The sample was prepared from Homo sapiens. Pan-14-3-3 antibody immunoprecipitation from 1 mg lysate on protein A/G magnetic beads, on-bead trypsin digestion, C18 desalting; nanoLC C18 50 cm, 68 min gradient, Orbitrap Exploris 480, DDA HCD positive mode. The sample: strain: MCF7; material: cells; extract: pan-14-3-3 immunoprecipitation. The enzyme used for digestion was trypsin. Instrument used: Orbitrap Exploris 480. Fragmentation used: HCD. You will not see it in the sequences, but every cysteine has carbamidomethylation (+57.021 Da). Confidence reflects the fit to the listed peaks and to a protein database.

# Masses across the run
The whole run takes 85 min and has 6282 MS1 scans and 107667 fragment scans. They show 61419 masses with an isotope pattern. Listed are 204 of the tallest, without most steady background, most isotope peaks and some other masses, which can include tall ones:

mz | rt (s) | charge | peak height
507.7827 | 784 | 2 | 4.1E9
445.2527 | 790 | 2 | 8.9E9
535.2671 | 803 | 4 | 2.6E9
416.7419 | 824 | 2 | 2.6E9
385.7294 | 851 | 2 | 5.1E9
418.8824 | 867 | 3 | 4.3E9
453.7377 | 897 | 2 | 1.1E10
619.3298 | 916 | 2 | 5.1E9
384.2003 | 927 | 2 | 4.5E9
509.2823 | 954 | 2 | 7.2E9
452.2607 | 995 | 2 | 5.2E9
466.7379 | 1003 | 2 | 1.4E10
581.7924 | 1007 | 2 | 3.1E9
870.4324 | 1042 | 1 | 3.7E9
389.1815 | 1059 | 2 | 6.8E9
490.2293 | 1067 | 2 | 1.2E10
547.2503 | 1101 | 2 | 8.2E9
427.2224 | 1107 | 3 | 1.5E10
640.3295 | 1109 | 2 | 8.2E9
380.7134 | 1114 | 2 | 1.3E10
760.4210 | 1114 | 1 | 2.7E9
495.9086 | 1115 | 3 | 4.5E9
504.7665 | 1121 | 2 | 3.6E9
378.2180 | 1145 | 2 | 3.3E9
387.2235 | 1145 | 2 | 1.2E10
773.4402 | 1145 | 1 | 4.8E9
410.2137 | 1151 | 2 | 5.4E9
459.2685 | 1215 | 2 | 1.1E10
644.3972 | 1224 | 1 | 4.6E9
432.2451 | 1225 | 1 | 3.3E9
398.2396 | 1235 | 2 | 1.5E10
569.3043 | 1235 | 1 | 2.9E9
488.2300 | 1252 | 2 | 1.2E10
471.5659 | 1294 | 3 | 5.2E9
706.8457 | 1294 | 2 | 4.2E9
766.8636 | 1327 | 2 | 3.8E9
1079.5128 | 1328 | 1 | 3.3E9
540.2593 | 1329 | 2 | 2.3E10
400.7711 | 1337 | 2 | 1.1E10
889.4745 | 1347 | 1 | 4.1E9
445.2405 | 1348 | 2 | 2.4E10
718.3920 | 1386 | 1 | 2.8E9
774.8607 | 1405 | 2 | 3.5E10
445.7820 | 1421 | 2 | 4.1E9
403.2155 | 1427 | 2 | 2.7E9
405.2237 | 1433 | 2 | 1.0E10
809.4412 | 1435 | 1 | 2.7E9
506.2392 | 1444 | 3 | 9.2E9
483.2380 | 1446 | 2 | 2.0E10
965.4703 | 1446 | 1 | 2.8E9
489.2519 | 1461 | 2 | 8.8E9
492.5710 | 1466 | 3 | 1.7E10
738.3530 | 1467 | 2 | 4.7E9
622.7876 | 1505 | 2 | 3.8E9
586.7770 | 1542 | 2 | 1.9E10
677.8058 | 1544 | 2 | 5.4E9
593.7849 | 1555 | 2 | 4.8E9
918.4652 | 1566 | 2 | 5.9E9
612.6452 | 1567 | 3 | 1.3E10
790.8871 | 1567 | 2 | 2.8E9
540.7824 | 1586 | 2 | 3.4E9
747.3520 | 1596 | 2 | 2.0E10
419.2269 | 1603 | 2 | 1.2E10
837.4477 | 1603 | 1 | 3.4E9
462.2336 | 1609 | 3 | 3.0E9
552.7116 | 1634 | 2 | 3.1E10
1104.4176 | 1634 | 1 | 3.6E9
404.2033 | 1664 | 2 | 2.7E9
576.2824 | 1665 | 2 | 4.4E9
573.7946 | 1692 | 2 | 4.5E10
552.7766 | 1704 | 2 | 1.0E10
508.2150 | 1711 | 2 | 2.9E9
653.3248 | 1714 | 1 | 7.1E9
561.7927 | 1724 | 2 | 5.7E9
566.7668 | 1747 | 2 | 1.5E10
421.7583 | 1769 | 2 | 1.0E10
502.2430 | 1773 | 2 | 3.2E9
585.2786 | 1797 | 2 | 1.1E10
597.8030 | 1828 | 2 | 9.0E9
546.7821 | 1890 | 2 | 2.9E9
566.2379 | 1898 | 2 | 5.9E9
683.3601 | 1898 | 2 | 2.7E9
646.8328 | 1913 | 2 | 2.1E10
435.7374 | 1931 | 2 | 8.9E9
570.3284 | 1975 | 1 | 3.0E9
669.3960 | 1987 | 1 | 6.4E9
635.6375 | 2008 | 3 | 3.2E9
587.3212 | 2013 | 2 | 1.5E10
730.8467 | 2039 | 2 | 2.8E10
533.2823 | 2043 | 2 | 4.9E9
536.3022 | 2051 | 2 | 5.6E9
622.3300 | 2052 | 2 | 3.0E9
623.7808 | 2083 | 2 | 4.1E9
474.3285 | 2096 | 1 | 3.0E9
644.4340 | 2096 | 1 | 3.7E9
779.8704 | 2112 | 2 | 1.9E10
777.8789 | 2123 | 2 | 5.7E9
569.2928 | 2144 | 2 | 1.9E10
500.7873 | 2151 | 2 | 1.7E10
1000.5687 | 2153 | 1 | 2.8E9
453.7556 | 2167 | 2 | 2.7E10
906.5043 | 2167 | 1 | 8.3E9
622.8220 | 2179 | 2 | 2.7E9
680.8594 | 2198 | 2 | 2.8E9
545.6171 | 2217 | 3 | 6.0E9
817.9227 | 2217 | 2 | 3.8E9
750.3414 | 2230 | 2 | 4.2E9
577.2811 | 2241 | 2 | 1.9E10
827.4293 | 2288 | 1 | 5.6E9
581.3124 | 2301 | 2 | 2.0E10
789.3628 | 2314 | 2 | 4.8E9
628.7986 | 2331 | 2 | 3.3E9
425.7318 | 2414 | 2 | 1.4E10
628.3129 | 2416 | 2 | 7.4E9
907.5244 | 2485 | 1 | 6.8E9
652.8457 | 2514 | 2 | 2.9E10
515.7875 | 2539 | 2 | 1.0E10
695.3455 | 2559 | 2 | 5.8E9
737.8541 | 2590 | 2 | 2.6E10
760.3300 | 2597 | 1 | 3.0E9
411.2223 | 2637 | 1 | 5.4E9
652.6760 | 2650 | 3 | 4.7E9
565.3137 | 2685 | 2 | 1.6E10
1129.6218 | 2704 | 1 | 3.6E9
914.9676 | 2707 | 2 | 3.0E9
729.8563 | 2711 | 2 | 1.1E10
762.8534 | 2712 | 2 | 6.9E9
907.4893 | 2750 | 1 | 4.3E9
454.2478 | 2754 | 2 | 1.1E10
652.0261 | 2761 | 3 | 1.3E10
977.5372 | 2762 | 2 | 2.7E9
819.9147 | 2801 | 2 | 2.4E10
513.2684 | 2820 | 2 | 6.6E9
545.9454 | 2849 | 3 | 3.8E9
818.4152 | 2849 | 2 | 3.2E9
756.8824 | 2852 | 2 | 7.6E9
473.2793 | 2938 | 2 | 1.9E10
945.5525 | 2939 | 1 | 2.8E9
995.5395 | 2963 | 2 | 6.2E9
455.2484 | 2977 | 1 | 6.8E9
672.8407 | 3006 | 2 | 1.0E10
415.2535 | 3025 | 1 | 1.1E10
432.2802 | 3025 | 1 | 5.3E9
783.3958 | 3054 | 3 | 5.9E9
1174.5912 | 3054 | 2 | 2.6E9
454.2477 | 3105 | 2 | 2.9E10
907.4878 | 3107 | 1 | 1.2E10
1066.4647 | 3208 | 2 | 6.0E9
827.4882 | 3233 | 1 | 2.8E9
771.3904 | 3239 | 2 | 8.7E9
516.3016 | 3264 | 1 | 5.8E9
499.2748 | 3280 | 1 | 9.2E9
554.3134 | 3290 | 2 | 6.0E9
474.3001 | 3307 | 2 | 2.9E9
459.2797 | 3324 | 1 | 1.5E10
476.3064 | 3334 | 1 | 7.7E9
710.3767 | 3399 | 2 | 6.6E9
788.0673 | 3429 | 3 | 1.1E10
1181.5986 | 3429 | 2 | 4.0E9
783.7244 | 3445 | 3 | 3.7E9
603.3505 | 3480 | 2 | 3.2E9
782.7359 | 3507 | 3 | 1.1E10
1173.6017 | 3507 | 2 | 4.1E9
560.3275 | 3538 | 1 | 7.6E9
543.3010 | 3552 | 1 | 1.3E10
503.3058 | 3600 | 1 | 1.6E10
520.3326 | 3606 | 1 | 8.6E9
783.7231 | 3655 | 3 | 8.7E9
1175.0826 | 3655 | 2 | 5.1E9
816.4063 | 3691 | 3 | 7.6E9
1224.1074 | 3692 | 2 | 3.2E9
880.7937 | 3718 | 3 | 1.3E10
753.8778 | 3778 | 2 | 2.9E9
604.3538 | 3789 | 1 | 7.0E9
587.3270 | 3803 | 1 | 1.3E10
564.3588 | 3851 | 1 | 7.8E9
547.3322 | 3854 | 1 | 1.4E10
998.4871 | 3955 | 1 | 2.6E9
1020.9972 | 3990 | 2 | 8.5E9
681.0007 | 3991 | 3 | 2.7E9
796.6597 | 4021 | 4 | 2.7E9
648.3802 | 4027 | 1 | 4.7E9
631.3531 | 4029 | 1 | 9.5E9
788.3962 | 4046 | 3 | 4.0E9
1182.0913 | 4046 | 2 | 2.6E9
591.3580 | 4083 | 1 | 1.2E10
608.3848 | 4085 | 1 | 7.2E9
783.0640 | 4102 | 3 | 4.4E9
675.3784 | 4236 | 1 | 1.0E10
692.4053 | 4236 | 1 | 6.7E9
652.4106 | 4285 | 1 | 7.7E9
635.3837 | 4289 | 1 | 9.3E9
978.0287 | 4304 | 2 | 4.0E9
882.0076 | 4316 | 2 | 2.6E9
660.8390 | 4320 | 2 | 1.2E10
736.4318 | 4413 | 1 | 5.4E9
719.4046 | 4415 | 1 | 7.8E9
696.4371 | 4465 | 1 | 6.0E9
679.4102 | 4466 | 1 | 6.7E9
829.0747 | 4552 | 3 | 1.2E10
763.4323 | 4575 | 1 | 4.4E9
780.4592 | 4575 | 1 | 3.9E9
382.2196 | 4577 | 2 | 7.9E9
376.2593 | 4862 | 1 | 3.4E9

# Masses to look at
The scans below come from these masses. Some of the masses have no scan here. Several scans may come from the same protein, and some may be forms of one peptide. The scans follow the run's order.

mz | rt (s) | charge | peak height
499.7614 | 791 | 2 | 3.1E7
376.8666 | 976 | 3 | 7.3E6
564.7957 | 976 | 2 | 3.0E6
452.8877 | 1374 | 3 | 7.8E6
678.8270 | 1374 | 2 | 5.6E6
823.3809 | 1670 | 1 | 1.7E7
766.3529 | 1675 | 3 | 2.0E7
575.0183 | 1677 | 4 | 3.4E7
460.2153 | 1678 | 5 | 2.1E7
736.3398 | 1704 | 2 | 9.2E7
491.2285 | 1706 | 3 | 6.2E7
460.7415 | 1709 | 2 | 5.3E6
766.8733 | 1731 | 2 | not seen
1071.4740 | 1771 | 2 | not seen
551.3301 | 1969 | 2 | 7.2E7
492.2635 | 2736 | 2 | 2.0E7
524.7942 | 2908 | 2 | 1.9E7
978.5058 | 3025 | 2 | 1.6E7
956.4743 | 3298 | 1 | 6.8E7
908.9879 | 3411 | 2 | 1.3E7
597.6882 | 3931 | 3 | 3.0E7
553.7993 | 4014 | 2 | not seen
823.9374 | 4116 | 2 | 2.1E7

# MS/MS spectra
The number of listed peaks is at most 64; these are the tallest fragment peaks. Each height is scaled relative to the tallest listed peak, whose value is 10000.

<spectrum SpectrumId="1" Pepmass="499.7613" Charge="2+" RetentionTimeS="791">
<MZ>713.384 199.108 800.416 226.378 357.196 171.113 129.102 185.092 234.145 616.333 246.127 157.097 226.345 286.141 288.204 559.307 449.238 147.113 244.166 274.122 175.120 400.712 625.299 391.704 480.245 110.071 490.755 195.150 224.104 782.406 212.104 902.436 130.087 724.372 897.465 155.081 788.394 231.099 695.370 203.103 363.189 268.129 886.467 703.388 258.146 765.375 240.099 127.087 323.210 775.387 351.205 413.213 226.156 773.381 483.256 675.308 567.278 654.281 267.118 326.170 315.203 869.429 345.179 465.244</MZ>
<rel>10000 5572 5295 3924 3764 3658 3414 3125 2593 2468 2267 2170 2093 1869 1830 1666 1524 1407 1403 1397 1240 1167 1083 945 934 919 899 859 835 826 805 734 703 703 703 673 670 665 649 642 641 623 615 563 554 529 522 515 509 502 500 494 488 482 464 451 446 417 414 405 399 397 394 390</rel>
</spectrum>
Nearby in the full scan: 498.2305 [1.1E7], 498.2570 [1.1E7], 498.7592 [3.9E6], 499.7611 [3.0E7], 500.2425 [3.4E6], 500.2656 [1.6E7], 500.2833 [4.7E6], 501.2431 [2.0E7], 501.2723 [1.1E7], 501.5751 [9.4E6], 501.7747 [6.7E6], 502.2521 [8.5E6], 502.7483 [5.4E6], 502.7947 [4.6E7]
Peptide: TPSPGPVESK [high]
From: Protein FAM83B (FAM83B, Q5T0W9)
Annotation: 127.087 = int PG-CO, 129.102 = y1-H2O, 130.087 = y1-NH3, 147.113 = y1, 155.081 = int PG, 157.097 = int PS-CO, 171.113 = a2, 185.092 = int PS, 199.108 = b2, 234.145 = y2, 258.146 = a3, 268.129 = b3-H2O, 286.141 = b3, 326.170 = int PVE, 345.179 = y3-H2O, 351.205 = int PGPV, 357.196 = y7^2, 363.189 = y3, 391.704 = y8-H2O^2, 400.712 = y8^2, 449.238 = y9^2, 480.245 = int PGPVE, 490.755 = prec-H2O^2, 559.307 = y5, 567.278 = int PGPVES, 616.333 = y6, 695.370 = y7-H2O, 713.384 = y7, 765.375 = b8, 782.406 = y8-H2O, 800.416 = y8, 897.465 = y9

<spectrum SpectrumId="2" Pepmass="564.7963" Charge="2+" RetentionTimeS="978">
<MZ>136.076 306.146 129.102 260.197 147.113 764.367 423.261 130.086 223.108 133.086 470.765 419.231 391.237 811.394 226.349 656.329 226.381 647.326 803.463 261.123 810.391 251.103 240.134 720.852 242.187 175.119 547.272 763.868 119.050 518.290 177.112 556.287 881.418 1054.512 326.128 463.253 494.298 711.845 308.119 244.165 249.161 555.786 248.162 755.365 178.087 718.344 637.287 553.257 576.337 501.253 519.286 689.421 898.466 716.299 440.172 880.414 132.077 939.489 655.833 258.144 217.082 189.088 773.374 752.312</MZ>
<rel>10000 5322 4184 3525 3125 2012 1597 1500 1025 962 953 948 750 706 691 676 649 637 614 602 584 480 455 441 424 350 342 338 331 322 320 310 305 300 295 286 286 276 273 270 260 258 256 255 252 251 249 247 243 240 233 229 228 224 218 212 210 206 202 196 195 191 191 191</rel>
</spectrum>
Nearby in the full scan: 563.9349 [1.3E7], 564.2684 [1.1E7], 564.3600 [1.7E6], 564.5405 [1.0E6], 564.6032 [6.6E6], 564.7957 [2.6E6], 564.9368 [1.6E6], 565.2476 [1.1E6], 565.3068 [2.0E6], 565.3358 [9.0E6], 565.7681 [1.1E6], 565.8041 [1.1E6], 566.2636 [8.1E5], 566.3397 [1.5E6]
Peptide: GMHNLITNTK [high]
From: Tropomodulin-3 (TMOD3, Q9NYL9)
Annotation: 129.102 = y1-H2O, 130.086 = y1-NH3, 147.113 = y1, 248.162 = y2, 308.119 = b3-H2O, 326.128 = b3, 440.172 = b4, 463.253 = y4, 470.765 = y8^2, 553.257 = b5, 555.786 = prec-H2O^2, 556.287 = prec-NH3^2, 576.337 = y5, 689.421 = y6, 803.463 = y7

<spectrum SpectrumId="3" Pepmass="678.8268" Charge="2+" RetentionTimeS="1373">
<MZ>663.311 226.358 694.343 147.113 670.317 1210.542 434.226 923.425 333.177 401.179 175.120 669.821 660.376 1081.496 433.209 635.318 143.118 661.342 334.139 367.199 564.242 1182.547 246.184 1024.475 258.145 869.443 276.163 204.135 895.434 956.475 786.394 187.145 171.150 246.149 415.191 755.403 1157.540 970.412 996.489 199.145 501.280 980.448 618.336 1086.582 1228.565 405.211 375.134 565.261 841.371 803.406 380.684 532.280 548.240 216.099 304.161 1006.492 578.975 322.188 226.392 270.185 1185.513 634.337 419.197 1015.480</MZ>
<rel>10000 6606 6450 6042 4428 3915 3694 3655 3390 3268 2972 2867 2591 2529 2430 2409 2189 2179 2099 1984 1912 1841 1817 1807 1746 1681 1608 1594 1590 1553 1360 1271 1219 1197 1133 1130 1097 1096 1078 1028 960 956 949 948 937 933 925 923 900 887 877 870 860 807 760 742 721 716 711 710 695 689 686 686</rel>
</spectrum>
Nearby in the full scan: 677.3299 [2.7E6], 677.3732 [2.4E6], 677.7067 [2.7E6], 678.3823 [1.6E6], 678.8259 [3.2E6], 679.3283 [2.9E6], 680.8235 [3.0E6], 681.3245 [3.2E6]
Peptide: REDYVPYTGEK [high]
From: Tropomodulin-3 (TMOD3, Q9NYL9)
Annotation: 147.113 = y1, 258.145 = y2-H2O, 333.177 = y3, 380.684 = b6^2, 401.179 = b3, 434.226 = y4, 548.240 = int PYTGE, 564.242 = b4, 635.318 = a5, 663.311 = b5, 669.821 = prec-H2O^2, 670.317 = prec-NH3^2, 694.343 = y6, 895.434 = a7, 923.425 = b7, 956.475 = y8, 1024.475 = b8, 1081.496 = b9, 1182.547 = a10, 1210.542 = b10

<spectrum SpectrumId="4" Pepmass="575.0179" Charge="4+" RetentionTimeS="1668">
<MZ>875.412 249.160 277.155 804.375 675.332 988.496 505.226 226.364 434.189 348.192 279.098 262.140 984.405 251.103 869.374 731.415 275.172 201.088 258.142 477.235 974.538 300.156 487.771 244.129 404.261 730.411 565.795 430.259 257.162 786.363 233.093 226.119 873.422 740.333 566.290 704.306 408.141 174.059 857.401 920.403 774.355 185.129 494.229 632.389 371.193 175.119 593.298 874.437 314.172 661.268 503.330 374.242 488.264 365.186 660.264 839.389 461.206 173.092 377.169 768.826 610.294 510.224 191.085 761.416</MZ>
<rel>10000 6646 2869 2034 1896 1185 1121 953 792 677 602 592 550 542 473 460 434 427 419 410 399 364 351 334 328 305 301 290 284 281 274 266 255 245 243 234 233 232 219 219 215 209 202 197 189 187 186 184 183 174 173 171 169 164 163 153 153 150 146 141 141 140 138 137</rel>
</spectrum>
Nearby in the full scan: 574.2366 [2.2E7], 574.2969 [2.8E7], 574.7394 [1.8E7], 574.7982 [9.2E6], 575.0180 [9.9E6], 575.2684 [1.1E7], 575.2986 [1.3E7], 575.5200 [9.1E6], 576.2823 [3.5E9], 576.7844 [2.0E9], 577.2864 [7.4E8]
Peptide: SMHNVTHNLEEDEEEVTKR [fairly high]
From: Protein FAM83B (FAM83B, Q5T0W9)
Annotation: 175.119 = y1, 191.085 = a2, 404.261 = y3, 461.206 = b8^2, 503.330 = y4, 704.306 = b12^2, 761.416 = y6, 768.826 = b13^2, 873.422 = y7-NH3
Probable second peptide in the scan: YDEM(+15.99)VESMK (2+, m/z 574.24): 279.098 = b2, 365.186 = y3, 408.141 = b3, 494.229 = y4, 593.298 = y5, 740.333 = y6, 869.374 = y7, 984.405 = y8

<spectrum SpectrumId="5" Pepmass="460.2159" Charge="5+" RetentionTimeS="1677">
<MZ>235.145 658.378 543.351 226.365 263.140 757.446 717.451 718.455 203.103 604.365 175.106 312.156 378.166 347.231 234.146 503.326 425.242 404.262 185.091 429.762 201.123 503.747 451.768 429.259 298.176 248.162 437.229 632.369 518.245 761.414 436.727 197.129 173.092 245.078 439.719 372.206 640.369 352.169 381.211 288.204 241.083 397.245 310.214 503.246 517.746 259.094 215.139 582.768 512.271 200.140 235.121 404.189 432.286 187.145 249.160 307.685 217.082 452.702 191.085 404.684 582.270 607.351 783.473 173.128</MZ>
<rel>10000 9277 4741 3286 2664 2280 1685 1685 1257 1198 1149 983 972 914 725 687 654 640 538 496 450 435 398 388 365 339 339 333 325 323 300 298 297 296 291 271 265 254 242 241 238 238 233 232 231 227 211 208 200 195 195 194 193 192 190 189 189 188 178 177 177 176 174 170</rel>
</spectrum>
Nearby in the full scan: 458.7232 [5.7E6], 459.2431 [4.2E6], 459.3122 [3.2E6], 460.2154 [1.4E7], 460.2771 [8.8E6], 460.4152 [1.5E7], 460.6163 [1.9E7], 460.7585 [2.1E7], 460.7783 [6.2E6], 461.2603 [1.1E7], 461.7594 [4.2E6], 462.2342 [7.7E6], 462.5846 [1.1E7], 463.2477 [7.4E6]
Same neutral mass as scan 4, at another charge and at about the same time. The peaks in common include scan 4's y3, y4 and y6.
Peptide: SMHNVTHNLEEDEEEVTKR [fairly high]
From: Protein FAM83B (FAM83B, Q5T0W9)
Annotation: 191.085 = a2, 307.685 = y5-H2O^2, 372.206 = y6-H2O^2, 381.211 = y6^2, 404.262 = y3, 436.727 = y7-H2O^2, 503.246 = y8^2, 503.326 = y4, 517.746 = b9^2, 582.270 = b10^2, 582.768 = b10^2 isotope, 632.369 = y5, 761.414 = y6
Probable second peptide in the scan: YVDPVISK (2+, m/z 460.76): 234.146 = y2, 263.140 = b2, 347.231 = y3, 378.166 = b3, 543.351 = y5, 658.378 = y6, 757.446 = y7

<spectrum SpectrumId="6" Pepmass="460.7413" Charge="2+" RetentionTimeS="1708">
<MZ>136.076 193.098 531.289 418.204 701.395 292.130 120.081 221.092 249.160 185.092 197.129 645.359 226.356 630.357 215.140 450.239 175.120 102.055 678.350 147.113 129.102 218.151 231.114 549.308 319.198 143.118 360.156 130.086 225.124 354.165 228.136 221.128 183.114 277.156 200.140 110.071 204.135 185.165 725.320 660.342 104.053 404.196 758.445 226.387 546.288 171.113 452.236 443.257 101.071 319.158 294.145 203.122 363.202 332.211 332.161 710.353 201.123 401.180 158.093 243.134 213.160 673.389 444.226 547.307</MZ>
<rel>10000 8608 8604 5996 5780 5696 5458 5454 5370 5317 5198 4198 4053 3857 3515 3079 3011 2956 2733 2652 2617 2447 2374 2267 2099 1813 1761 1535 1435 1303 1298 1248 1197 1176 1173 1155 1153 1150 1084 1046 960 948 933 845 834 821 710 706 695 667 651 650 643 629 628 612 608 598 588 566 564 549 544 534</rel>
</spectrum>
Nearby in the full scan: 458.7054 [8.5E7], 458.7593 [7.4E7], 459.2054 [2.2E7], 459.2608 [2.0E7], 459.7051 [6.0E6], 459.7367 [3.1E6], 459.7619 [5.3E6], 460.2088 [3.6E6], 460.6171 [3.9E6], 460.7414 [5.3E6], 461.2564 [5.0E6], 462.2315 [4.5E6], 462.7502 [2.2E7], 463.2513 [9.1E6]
Peptide: ELEVMTAK [high]
From: Nuclear mitotic apparatus protein 1 (NUMA1, Q14980)
Annotation: 102.055 = a1, 104.053 = Imm-M, 129.102 = y1-H2O, 130.086 = y1-NH3, 147.113 = y1, 200.140 = y2-H2O, 201.123 = y2-NH3, 215.140 = a2, 218.151 = y2, 225.124 = b2-H2O, 243.134 = b2, 319.198 = y3, 354.165 = b3-H2O, 450.239 = y4, 549.308 = y5, 660.342 = y6-H2O, 678.350 = y6

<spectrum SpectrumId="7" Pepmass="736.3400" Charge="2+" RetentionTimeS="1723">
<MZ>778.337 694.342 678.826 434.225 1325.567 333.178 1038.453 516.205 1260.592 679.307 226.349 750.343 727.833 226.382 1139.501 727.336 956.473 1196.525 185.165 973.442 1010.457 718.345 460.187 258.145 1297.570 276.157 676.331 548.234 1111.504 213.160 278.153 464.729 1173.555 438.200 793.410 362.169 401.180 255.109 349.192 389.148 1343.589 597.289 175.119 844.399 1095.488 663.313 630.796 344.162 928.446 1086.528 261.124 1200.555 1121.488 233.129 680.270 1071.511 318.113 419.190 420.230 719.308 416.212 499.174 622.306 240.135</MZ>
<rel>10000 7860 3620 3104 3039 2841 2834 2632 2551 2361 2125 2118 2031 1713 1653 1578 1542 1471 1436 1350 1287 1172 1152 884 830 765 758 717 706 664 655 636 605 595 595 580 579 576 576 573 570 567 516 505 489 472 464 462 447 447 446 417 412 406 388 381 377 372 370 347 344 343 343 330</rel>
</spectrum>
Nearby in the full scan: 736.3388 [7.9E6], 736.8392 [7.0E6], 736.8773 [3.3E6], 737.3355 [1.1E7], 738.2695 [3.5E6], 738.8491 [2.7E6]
Against scan 3, this peptide measures about 115.03 Da heavier. Shared peaks include scan 3's y3, y4, y6 and y8. Moved by the same mass, divided by the ion's charge: that scan's b3 to 516.205 (b4 here), b5 to 778.337 (b6 here), b6^2 to 438.200 (b7^2 here), b7 to 1038.453 (b8 here), b8 to 1139.501 (b9 here).
Peptide: DREDYVPYTGEK [high]
From: Tropomodulin-3 (TMOD3, Q9NYL9)
Annotation: 233.129 = int PY-CO, 255.109 = b2-NH3, 258.145 = y2-H2O, 261.124 = int PY, 276.157 = y2, 333.178 = y3, 344.162 = int PYT-H2O, 362.169 = int PYT, 401.180 = b3, 416.212 = y4-H2O, 434.225 = y4, 438.200 = b7^2, 516.205 = b4, 548.234 = int PYTGE, 597.289 = y5, 676.331 = y6-H2O, 678.826 = y11^2, 694.342 = y6, 727.336 = prec-H2O^2, 727.833 = prec-NH3^2, 750.343 = a6, 778.337 = b6, 793.410 = y7, 956.473 = y8, 1010.457 = a8, 1038.453 = b8, 1071.511 = y9, 1111.504 = a9, 1121.488 = b9-H2O, 1139.501 = b9, 1196.525 = b10, 1200.555 = y10, 1297.570 = a11, 1325.567 = b11

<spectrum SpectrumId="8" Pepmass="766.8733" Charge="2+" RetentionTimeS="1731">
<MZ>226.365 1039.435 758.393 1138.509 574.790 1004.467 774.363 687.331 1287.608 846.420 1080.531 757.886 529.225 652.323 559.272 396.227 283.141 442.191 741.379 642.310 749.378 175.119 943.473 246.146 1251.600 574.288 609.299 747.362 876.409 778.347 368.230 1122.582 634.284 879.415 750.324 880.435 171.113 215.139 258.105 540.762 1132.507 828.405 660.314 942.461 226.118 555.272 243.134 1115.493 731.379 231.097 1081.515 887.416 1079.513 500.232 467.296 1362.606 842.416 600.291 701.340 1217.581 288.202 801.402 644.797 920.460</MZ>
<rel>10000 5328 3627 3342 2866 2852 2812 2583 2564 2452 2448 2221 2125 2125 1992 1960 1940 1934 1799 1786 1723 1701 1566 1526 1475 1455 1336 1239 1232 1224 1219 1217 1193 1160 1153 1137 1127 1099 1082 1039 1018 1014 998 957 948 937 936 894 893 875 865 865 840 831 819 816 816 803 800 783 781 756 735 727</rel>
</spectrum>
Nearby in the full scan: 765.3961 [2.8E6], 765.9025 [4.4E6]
Peptide: SKEDVTVSPSQEIN [fairly high]
From: Protein FAM83B (FAM83B, Q5T0W9)
Annotation: 246.146 = y2, 442.191 = b4-H2O, 559.272 = b5, 642.310 = b6-H2O, 660.314 = b6, 687.331 = y6, 741.379 = b7-H2O, 774.363 = y7, 828.405 = b8-H2O, 846.420 = b8, 943.473 = b9, 1287.608 = b12

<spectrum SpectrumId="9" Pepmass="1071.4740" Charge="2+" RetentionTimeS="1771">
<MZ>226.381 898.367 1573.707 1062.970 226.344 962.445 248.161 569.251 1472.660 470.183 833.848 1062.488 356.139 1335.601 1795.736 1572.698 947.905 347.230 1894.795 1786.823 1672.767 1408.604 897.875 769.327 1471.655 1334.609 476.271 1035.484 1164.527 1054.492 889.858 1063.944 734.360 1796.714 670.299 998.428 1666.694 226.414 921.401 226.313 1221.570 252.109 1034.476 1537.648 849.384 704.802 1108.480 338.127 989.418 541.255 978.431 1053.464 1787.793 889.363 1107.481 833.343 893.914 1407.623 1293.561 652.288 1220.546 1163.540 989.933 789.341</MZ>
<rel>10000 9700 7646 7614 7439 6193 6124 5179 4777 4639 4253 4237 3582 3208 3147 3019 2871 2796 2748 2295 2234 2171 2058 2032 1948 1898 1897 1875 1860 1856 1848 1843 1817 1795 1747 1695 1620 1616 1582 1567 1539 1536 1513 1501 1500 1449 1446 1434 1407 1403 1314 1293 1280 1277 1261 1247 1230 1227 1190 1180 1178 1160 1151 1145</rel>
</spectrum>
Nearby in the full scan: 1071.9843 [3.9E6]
Peptide: no peptide assigned

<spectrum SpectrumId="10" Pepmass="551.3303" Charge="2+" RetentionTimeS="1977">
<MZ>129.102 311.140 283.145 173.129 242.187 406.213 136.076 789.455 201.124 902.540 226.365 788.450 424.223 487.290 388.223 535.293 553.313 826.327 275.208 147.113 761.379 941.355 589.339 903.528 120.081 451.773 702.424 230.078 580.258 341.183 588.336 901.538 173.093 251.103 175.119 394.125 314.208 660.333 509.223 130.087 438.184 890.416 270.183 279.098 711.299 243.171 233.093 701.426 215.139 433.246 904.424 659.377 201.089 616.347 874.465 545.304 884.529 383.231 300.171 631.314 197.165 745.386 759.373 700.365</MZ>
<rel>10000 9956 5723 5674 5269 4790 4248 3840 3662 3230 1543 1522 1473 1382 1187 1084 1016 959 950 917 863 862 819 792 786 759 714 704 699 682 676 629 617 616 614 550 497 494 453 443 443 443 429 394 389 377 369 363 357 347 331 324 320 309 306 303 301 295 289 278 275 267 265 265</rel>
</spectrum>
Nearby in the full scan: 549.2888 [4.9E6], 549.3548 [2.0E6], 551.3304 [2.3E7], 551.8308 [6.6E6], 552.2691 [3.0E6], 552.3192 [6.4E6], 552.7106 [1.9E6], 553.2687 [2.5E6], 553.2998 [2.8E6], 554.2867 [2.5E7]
Peptide: SLLSLTPDKK [high]
From: Protein FAM83B (FAM83B, Q5T0W9)
Annotation: 129.102 = y1-H2O, 130.087 = y1-NH3, 147.113 = y1, 173.129 = a2, 201.124 = b2, 275.208 = y2, 314.208 = b3, 383.231 = b4-H2O, 487.290 = y4, 588.336 = y5, 701.426 = y6, 788.450 = y7, 901.538 = y8

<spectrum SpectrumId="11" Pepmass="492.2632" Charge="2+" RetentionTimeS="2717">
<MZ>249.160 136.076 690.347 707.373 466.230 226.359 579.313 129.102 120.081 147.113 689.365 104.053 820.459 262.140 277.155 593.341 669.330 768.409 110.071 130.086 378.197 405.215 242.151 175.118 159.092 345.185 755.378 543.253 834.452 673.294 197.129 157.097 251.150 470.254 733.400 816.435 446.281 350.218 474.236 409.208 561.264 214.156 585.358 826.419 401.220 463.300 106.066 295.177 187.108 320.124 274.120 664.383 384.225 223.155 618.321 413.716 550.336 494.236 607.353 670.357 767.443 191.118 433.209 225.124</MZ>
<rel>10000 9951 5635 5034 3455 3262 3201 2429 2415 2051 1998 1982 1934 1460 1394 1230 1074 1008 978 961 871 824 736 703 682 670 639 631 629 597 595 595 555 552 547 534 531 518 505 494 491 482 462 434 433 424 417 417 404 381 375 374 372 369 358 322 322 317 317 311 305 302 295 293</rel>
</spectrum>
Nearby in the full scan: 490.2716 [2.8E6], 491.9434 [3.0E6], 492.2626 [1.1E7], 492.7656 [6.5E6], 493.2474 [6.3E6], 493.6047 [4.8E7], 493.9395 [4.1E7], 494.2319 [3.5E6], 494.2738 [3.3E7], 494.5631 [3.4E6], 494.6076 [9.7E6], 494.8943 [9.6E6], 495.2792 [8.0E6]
Peptide: YIQIGFDK [high]
From: Unconventional myosin-Vb (MYO5B, Q9ULV0)
Annotation: 120.081 = Imm-F, 129.102 = y1-H2O, 130.086 = y1-NH3, 136.076 = Imm-Y, 147.113 = y1, 214.156 = int IQ-CO, 242.151 = int IQ, 249.160 = a2, 262.140 = y2, 277.155 = b2, 320.124 = int GFD, 345.185 = y6-H2O^2, 405.215 = b3, 409.208 = y3, 433.209 = int IGFD, 466.230 = y4, 579.313 = y5, 689.365 = y6-H2O, 690.347 = y6-NH3, 707.373 = y6, 820.459 = y7

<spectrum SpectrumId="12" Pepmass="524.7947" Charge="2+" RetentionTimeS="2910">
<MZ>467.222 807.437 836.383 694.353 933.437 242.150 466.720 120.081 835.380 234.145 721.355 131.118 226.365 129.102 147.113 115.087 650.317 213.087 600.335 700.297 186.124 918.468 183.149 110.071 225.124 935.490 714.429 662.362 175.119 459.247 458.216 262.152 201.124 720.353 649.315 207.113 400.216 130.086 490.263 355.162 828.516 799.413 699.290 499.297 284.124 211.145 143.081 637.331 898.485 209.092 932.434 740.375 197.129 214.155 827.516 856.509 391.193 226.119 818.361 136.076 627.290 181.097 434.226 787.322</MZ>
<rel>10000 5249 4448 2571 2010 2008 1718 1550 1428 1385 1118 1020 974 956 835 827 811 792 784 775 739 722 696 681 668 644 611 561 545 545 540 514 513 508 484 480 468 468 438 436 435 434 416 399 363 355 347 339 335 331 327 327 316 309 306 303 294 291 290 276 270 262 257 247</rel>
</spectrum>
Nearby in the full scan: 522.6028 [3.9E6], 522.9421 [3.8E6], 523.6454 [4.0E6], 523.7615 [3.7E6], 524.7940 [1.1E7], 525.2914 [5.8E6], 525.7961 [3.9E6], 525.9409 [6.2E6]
Peptide: IQLGFVESR [high]
From: Rhophilin-2 (RHPN2, Q8IUC4)
Annotation: 120.081 = Imm-F, 175.119 = y1, 214.155 = a2, 225.124 = b2-NH3, 242.150 = b2, 262.152 = y2, 391.193 = y3, 459.247 = y8-H2O^2, 490.263 = y4, 637.331 = y5, 694.353 = y6, 807.437 = y7, 918.468 = y8-NH3, 935.490 = y8

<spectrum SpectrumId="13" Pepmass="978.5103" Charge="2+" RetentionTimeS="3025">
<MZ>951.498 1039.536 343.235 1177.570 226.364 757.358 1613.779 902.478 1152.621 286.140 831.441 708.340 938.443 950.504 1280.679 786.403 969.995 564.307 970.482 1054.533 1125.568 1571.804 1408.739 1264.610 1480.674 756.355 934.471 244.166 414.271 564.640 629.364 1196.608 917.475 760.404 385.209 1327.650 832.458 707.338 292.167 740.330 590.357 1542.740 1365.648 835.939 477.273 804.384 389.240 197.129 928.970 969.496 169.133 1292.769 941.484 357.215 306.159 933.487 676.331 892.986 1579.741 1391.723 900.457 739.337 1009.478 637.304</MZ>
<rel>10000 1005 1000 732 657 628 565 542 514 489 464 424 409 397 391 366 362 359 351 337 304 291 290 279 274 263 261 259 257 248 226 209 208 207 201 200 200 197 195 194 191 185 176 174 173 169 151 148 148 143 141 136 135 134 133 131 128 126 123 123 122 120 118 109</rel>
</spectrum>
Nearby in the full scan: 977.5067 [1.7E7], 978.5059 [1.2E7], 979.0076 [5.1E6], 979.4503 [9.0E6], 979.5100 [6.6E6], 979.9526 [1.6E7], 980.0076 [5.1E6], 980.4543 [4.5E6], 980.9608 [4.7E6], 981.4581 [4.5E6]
Peptide: VGEVYQQLHAAMSQAPVK [fairly high]
From: Rhophilin-2 (RHPN2, Q8IUC4)
Annotation: 286.140 = b3, 343.235 = y3, 357.215 = a4, 385.209 = b4, 414.271 = y4, 629.364 = y6, 676.331 = b6, 760.404 = y7, 786.403 = y14^2, 804.384 = b7, 831.441 = y8, 835.939 = y15^2, 900.457 = y16^2, 902.478 = y9, 917.475 = b8, 928.970 = y17^2, 969.496 = prec-H2O^2, 969.995 = prec-NH3^2, 1039.536 = y10, 1054.533 = b9, 1125.568 = b10, 1152.621 = y11, 1196.608 = b11, 1280.679 = y12, 1327.650 = b12, 1391.723 = y13-NH3, 1408.739 = y13, 1542.740 = b14, 1571.804 = y14, 1613.779 = b15
Probable second peptide in the scan: QSYVDTSPAAPVSYADMR (2+, m/z 979.45): 306.159 = y2, 938.443 = y8, 1009.478 = y9, 1177.570 = y11, 1365.648 = y13, 1480.674 = y14, 1579.741 = y15

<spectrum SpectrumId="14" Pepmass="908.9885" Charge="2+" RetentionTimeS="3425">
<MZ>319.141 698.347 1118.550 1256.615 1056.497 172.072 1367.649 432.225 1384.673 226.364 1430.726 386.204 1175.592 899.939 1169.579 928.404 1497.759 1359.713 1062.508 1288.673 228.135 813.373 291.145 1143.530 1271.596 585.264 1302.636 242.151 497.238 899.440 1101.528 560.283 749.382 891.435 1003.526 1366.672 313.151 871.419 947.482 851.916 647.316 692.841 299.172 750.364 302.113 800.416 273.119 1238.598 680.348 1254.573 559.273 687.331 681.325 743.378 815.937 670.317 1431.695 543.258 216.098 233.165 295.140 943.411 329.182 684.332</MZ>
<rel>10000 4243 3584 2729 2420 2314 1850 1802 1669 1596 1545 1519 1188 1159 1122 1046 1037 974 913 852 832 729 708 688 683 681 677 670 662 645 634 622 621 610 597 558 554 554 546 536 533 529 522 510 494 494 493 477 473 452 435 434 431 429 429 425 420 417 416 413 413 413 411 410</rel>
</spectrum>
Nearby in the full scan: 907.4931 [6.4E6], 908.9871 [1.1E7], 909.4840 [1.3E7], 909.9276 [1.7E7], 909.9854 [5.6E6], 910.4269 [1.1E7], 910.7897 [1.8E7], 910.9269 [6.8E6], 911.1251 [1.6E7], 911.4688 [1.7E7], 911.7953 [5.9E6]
Peptide: SVSIAALLDVNKEESNK [fairly high]
From: Protein FAM83B (FAM83B, Q5T0W9)
Annotation: 815.937 = y15^2, 947.482 = y8, 1062.508 = y9, 1175.592 = y10, 1288.673 = y11, 1359.713 = y12

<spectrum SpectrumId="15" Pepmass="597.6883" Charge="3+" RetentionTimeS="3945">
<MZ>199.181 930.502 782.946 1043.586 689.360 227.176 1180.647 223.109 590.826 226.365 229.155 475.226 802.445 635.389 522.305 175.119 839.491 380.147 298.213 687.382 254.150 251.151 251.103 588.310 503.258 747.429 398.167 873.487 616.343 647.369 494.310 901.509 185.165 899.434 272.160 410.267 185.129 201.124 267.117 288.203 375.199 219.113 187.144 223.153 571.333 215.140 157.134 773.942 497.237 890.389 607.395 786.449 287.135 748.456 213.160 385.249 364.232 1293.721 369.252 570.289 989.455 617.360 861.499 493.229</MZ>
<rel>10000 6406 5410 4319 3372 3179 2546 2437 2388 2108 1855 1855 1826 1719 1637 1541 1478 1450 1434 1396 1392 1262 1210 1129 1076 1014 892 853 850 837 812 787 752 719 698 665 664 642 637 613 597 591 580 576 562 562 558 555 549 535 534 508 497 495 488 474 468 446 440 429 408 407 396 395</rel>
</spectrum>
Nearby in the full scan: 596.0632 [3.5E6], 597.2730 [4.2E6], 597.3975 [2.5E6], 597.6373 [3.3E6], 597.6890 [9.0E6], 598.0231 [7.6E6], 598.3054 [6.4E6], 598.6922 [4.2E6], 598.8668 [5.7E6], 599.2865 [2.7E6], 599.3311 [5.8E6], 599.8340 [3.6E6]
Peptide: IIASILHLGSVAIQAER [high]
From: Unconventional myosin-Vb (MYO5B, Q9ULV0)
Annotation: 157.134 = int IA-CO, 175.119 = y1, 185.129 = int IA, 199.181 = a2, 201.124 = int SI, 227.176 = b2, 251.151 = int LH, 254.150 = int IAS-H2O, 272.160 = int IAS, 287.135 = y2-NH3, 298.213 = b3, 364.232 = int ILH, 375.199 = y3, 385.249 = b4, 503.258 = y4, 590.826 = y11^2, 616.343 = y5, 647.369 = y12^2, 687.382 = y6, 747.429 = y14^2, 773.942 = y15-H2O^2, 782.946 = y15^2, 786.449 = y7, 839.491 = y16^2, 873.487 = y8, 930.502 = y9, 1043.586 = y10, 1180.647 = y11, 1293.721 = y12

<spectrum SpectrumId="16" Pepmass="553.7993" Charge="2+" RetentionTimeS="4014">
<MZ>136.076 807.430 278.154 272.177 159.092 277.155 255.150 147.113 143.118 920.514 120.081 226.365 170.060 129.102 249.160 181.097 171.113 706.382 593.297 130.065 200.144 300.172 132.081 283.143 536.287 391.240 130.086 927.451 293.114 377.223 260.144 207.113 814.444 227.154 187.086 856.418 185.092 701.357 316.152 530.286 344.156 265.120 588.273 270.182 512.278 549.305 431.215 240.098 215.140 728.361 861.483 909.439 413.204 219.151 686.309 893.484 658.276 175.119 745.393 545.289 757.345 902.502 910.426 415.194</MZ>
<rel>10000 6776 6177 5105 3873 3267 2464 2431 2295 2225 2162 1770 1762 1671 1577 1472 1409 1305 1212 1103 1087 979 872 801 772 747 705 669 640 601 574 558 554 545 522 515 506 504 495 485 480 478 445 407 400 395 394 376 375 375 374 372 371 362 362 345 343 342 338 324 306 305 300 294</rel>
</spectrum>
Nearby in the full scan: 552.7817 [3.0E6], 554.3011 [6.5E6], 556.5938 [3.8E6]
Peptide: WLTLSEVMK [high]
From: Rhophilin-2 (RHPN2, Q8IUC4)
Annotation: 129.102 = y1-H2O, 130.086 = y1-NH3, 147.113 = y1, 159.092 = Imm-W, 260.144 = y2-H2O, 272.177 = a2, 278.154 = y2, 300.172 = b2, 316.152 = int SEV, 377.223 = y3, 431.215 = int TLSE, 545.289 = prec-NH3^2, 593.297 = y5, 706.382 = y6, 807.430 = y7, 902.502 = y8-H2O, 920.514 = y8

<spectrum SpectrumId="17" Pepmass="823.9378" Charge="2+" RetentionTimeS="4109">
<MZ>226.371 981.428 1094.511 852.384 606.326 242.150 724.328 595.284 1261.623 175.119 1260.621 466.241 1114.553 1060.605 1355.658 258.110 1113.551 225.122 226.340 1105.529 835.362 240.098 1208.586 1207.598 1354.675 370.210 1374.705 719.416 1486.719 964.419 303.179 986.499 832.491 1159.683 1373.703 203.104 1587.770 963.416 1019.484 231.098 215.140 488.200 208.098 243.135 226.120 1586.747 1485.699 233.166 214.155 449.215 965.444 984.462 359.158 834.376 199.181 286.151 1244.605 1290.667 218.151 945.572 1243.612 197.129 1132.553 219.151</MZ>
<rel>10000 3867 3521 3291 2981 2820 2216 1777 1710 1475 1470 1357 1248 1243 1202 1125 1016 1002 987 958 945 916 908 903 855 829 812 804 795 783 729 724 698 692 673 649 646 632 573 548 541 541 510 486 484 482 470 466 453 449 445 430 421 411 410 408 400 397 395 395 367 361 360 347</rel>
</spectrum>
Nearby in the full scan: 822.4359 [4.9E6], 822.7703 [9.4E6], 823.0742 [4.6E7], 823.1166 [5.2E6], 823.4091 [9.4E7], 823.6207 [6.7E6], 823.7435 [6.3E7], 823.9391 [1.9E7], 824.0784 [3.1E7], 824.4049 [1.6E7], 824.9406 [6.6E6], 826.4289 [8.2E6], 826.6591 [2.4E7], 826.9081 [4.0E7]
Peptide: TEQEVDIILPQFSK [fairly high]
From: Rhophilin-2 (RHPN2, Q8IUC4)
Annotation: 203.104 = a2, 231.098 = b2, 359.158 = b3, 488.200 = b4, 606.326 = y5, 719.416 = y6, 832.491 = y7, 945.572 = y8, 1060.605 = y9, 1159.683 = y10
Probable second peptide in the scan: LQQLFNHTMFILEQEEYQR (3+, m/z 823.07): 175.119 = y1, 242.150 = b2, 303.179 = y2, 370.210 = b3, 466.241 = y3, 595.284 = y4, 724.328 = y5, 852.384 = y6, 981.428 = y7, 1094.511 = y8, 1113.551 = b9, 1207.598 = y9, 1260.621 = b10, 1354.675 = y10, 1373.703 = b11, 1485.699 = y11, 1586.747 = y12

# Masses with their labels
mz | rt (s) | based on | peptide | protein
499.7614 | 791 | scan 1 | TPSPGPVESK | FAM83B
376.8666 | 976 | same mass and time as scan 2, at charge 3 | GMHNLITNTK | TMOD3
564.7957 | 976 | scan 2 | GMHNLITNTK | TMOD3
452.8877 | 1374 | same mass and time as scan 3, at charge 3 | REDYVPYTGEK | TMOD3
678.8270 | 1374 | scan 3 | REDYVPYTGEK | TMOD3
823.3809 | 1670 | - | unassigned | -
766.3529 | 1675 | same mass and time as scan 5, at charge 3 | SMHNVTHNLEEDEEEVTKR | FAM83B
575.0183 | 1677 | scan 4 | SMHNVTHNLEEDEEEVTKR | FAM83B
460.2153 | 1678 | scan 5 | SMHNVTHNLEEDEEEVTKR | FAM83B
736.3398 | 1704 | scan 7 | DREDYVPYTGEK | TMOD3
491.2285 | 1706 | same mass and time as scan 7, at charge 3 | DREDYVPYTGEK | TMOD3
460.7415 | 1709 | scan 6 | ELEVMTAK | NUMA1
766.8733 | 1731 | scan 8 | SKEDVTVSPSQEIN | FAM83B
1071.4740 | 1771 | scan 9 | unassigned | -
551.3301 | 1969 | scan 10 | SLLSLTPDKK | FAM83B
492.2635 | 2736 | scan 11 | YIQIGFDK | MYO5B
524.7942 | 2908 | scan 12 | IQLGFVESR | RHPN2
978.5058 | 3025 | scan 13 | VGEVYQQLHAAMSQAPVK | RHPN2
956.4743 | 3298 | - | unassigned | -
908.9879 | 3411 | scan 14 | SVSIAALLDVNKEESNK | FAM83B
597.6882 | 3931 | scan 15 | IIASILHLGSVAIQAER | MYO5B
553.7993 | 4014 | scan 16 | WLTLSEVMK | RHPN2
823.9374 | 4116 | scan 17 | TEQEVDIILPQFSK | RHPN2

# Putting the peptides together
- Scans 1, 4, 5, 8, 10 and 14: 5 peptides of Protein FAM83B (FAM83B, Q5T0W9). These scans cover residues 709-727, 737-753, 777-786, 845-858 and 867-876 of its 1011 residues.
- Scans 2, 3 and 7: 3 peptides of Tropomodulin-3 (TMOD3, Q9NYL9). These scans cover residues 82-93 and 139-148 of its 352 residues.
- Scans 11 and 15: 2 peptides of Unconventional myosin-Vb (MYO5B, Q9ULV0). These scans cover residues 223-230 and 328-344 of its 1848 residues.
- Scans 12, 13, 16 and 17: 4 peptides of Rhophilin-2 (RHPN2, Q8IUC4). These scans cover residues 176-184, 317-334, 476-489 and 568-576 of its 686 residues.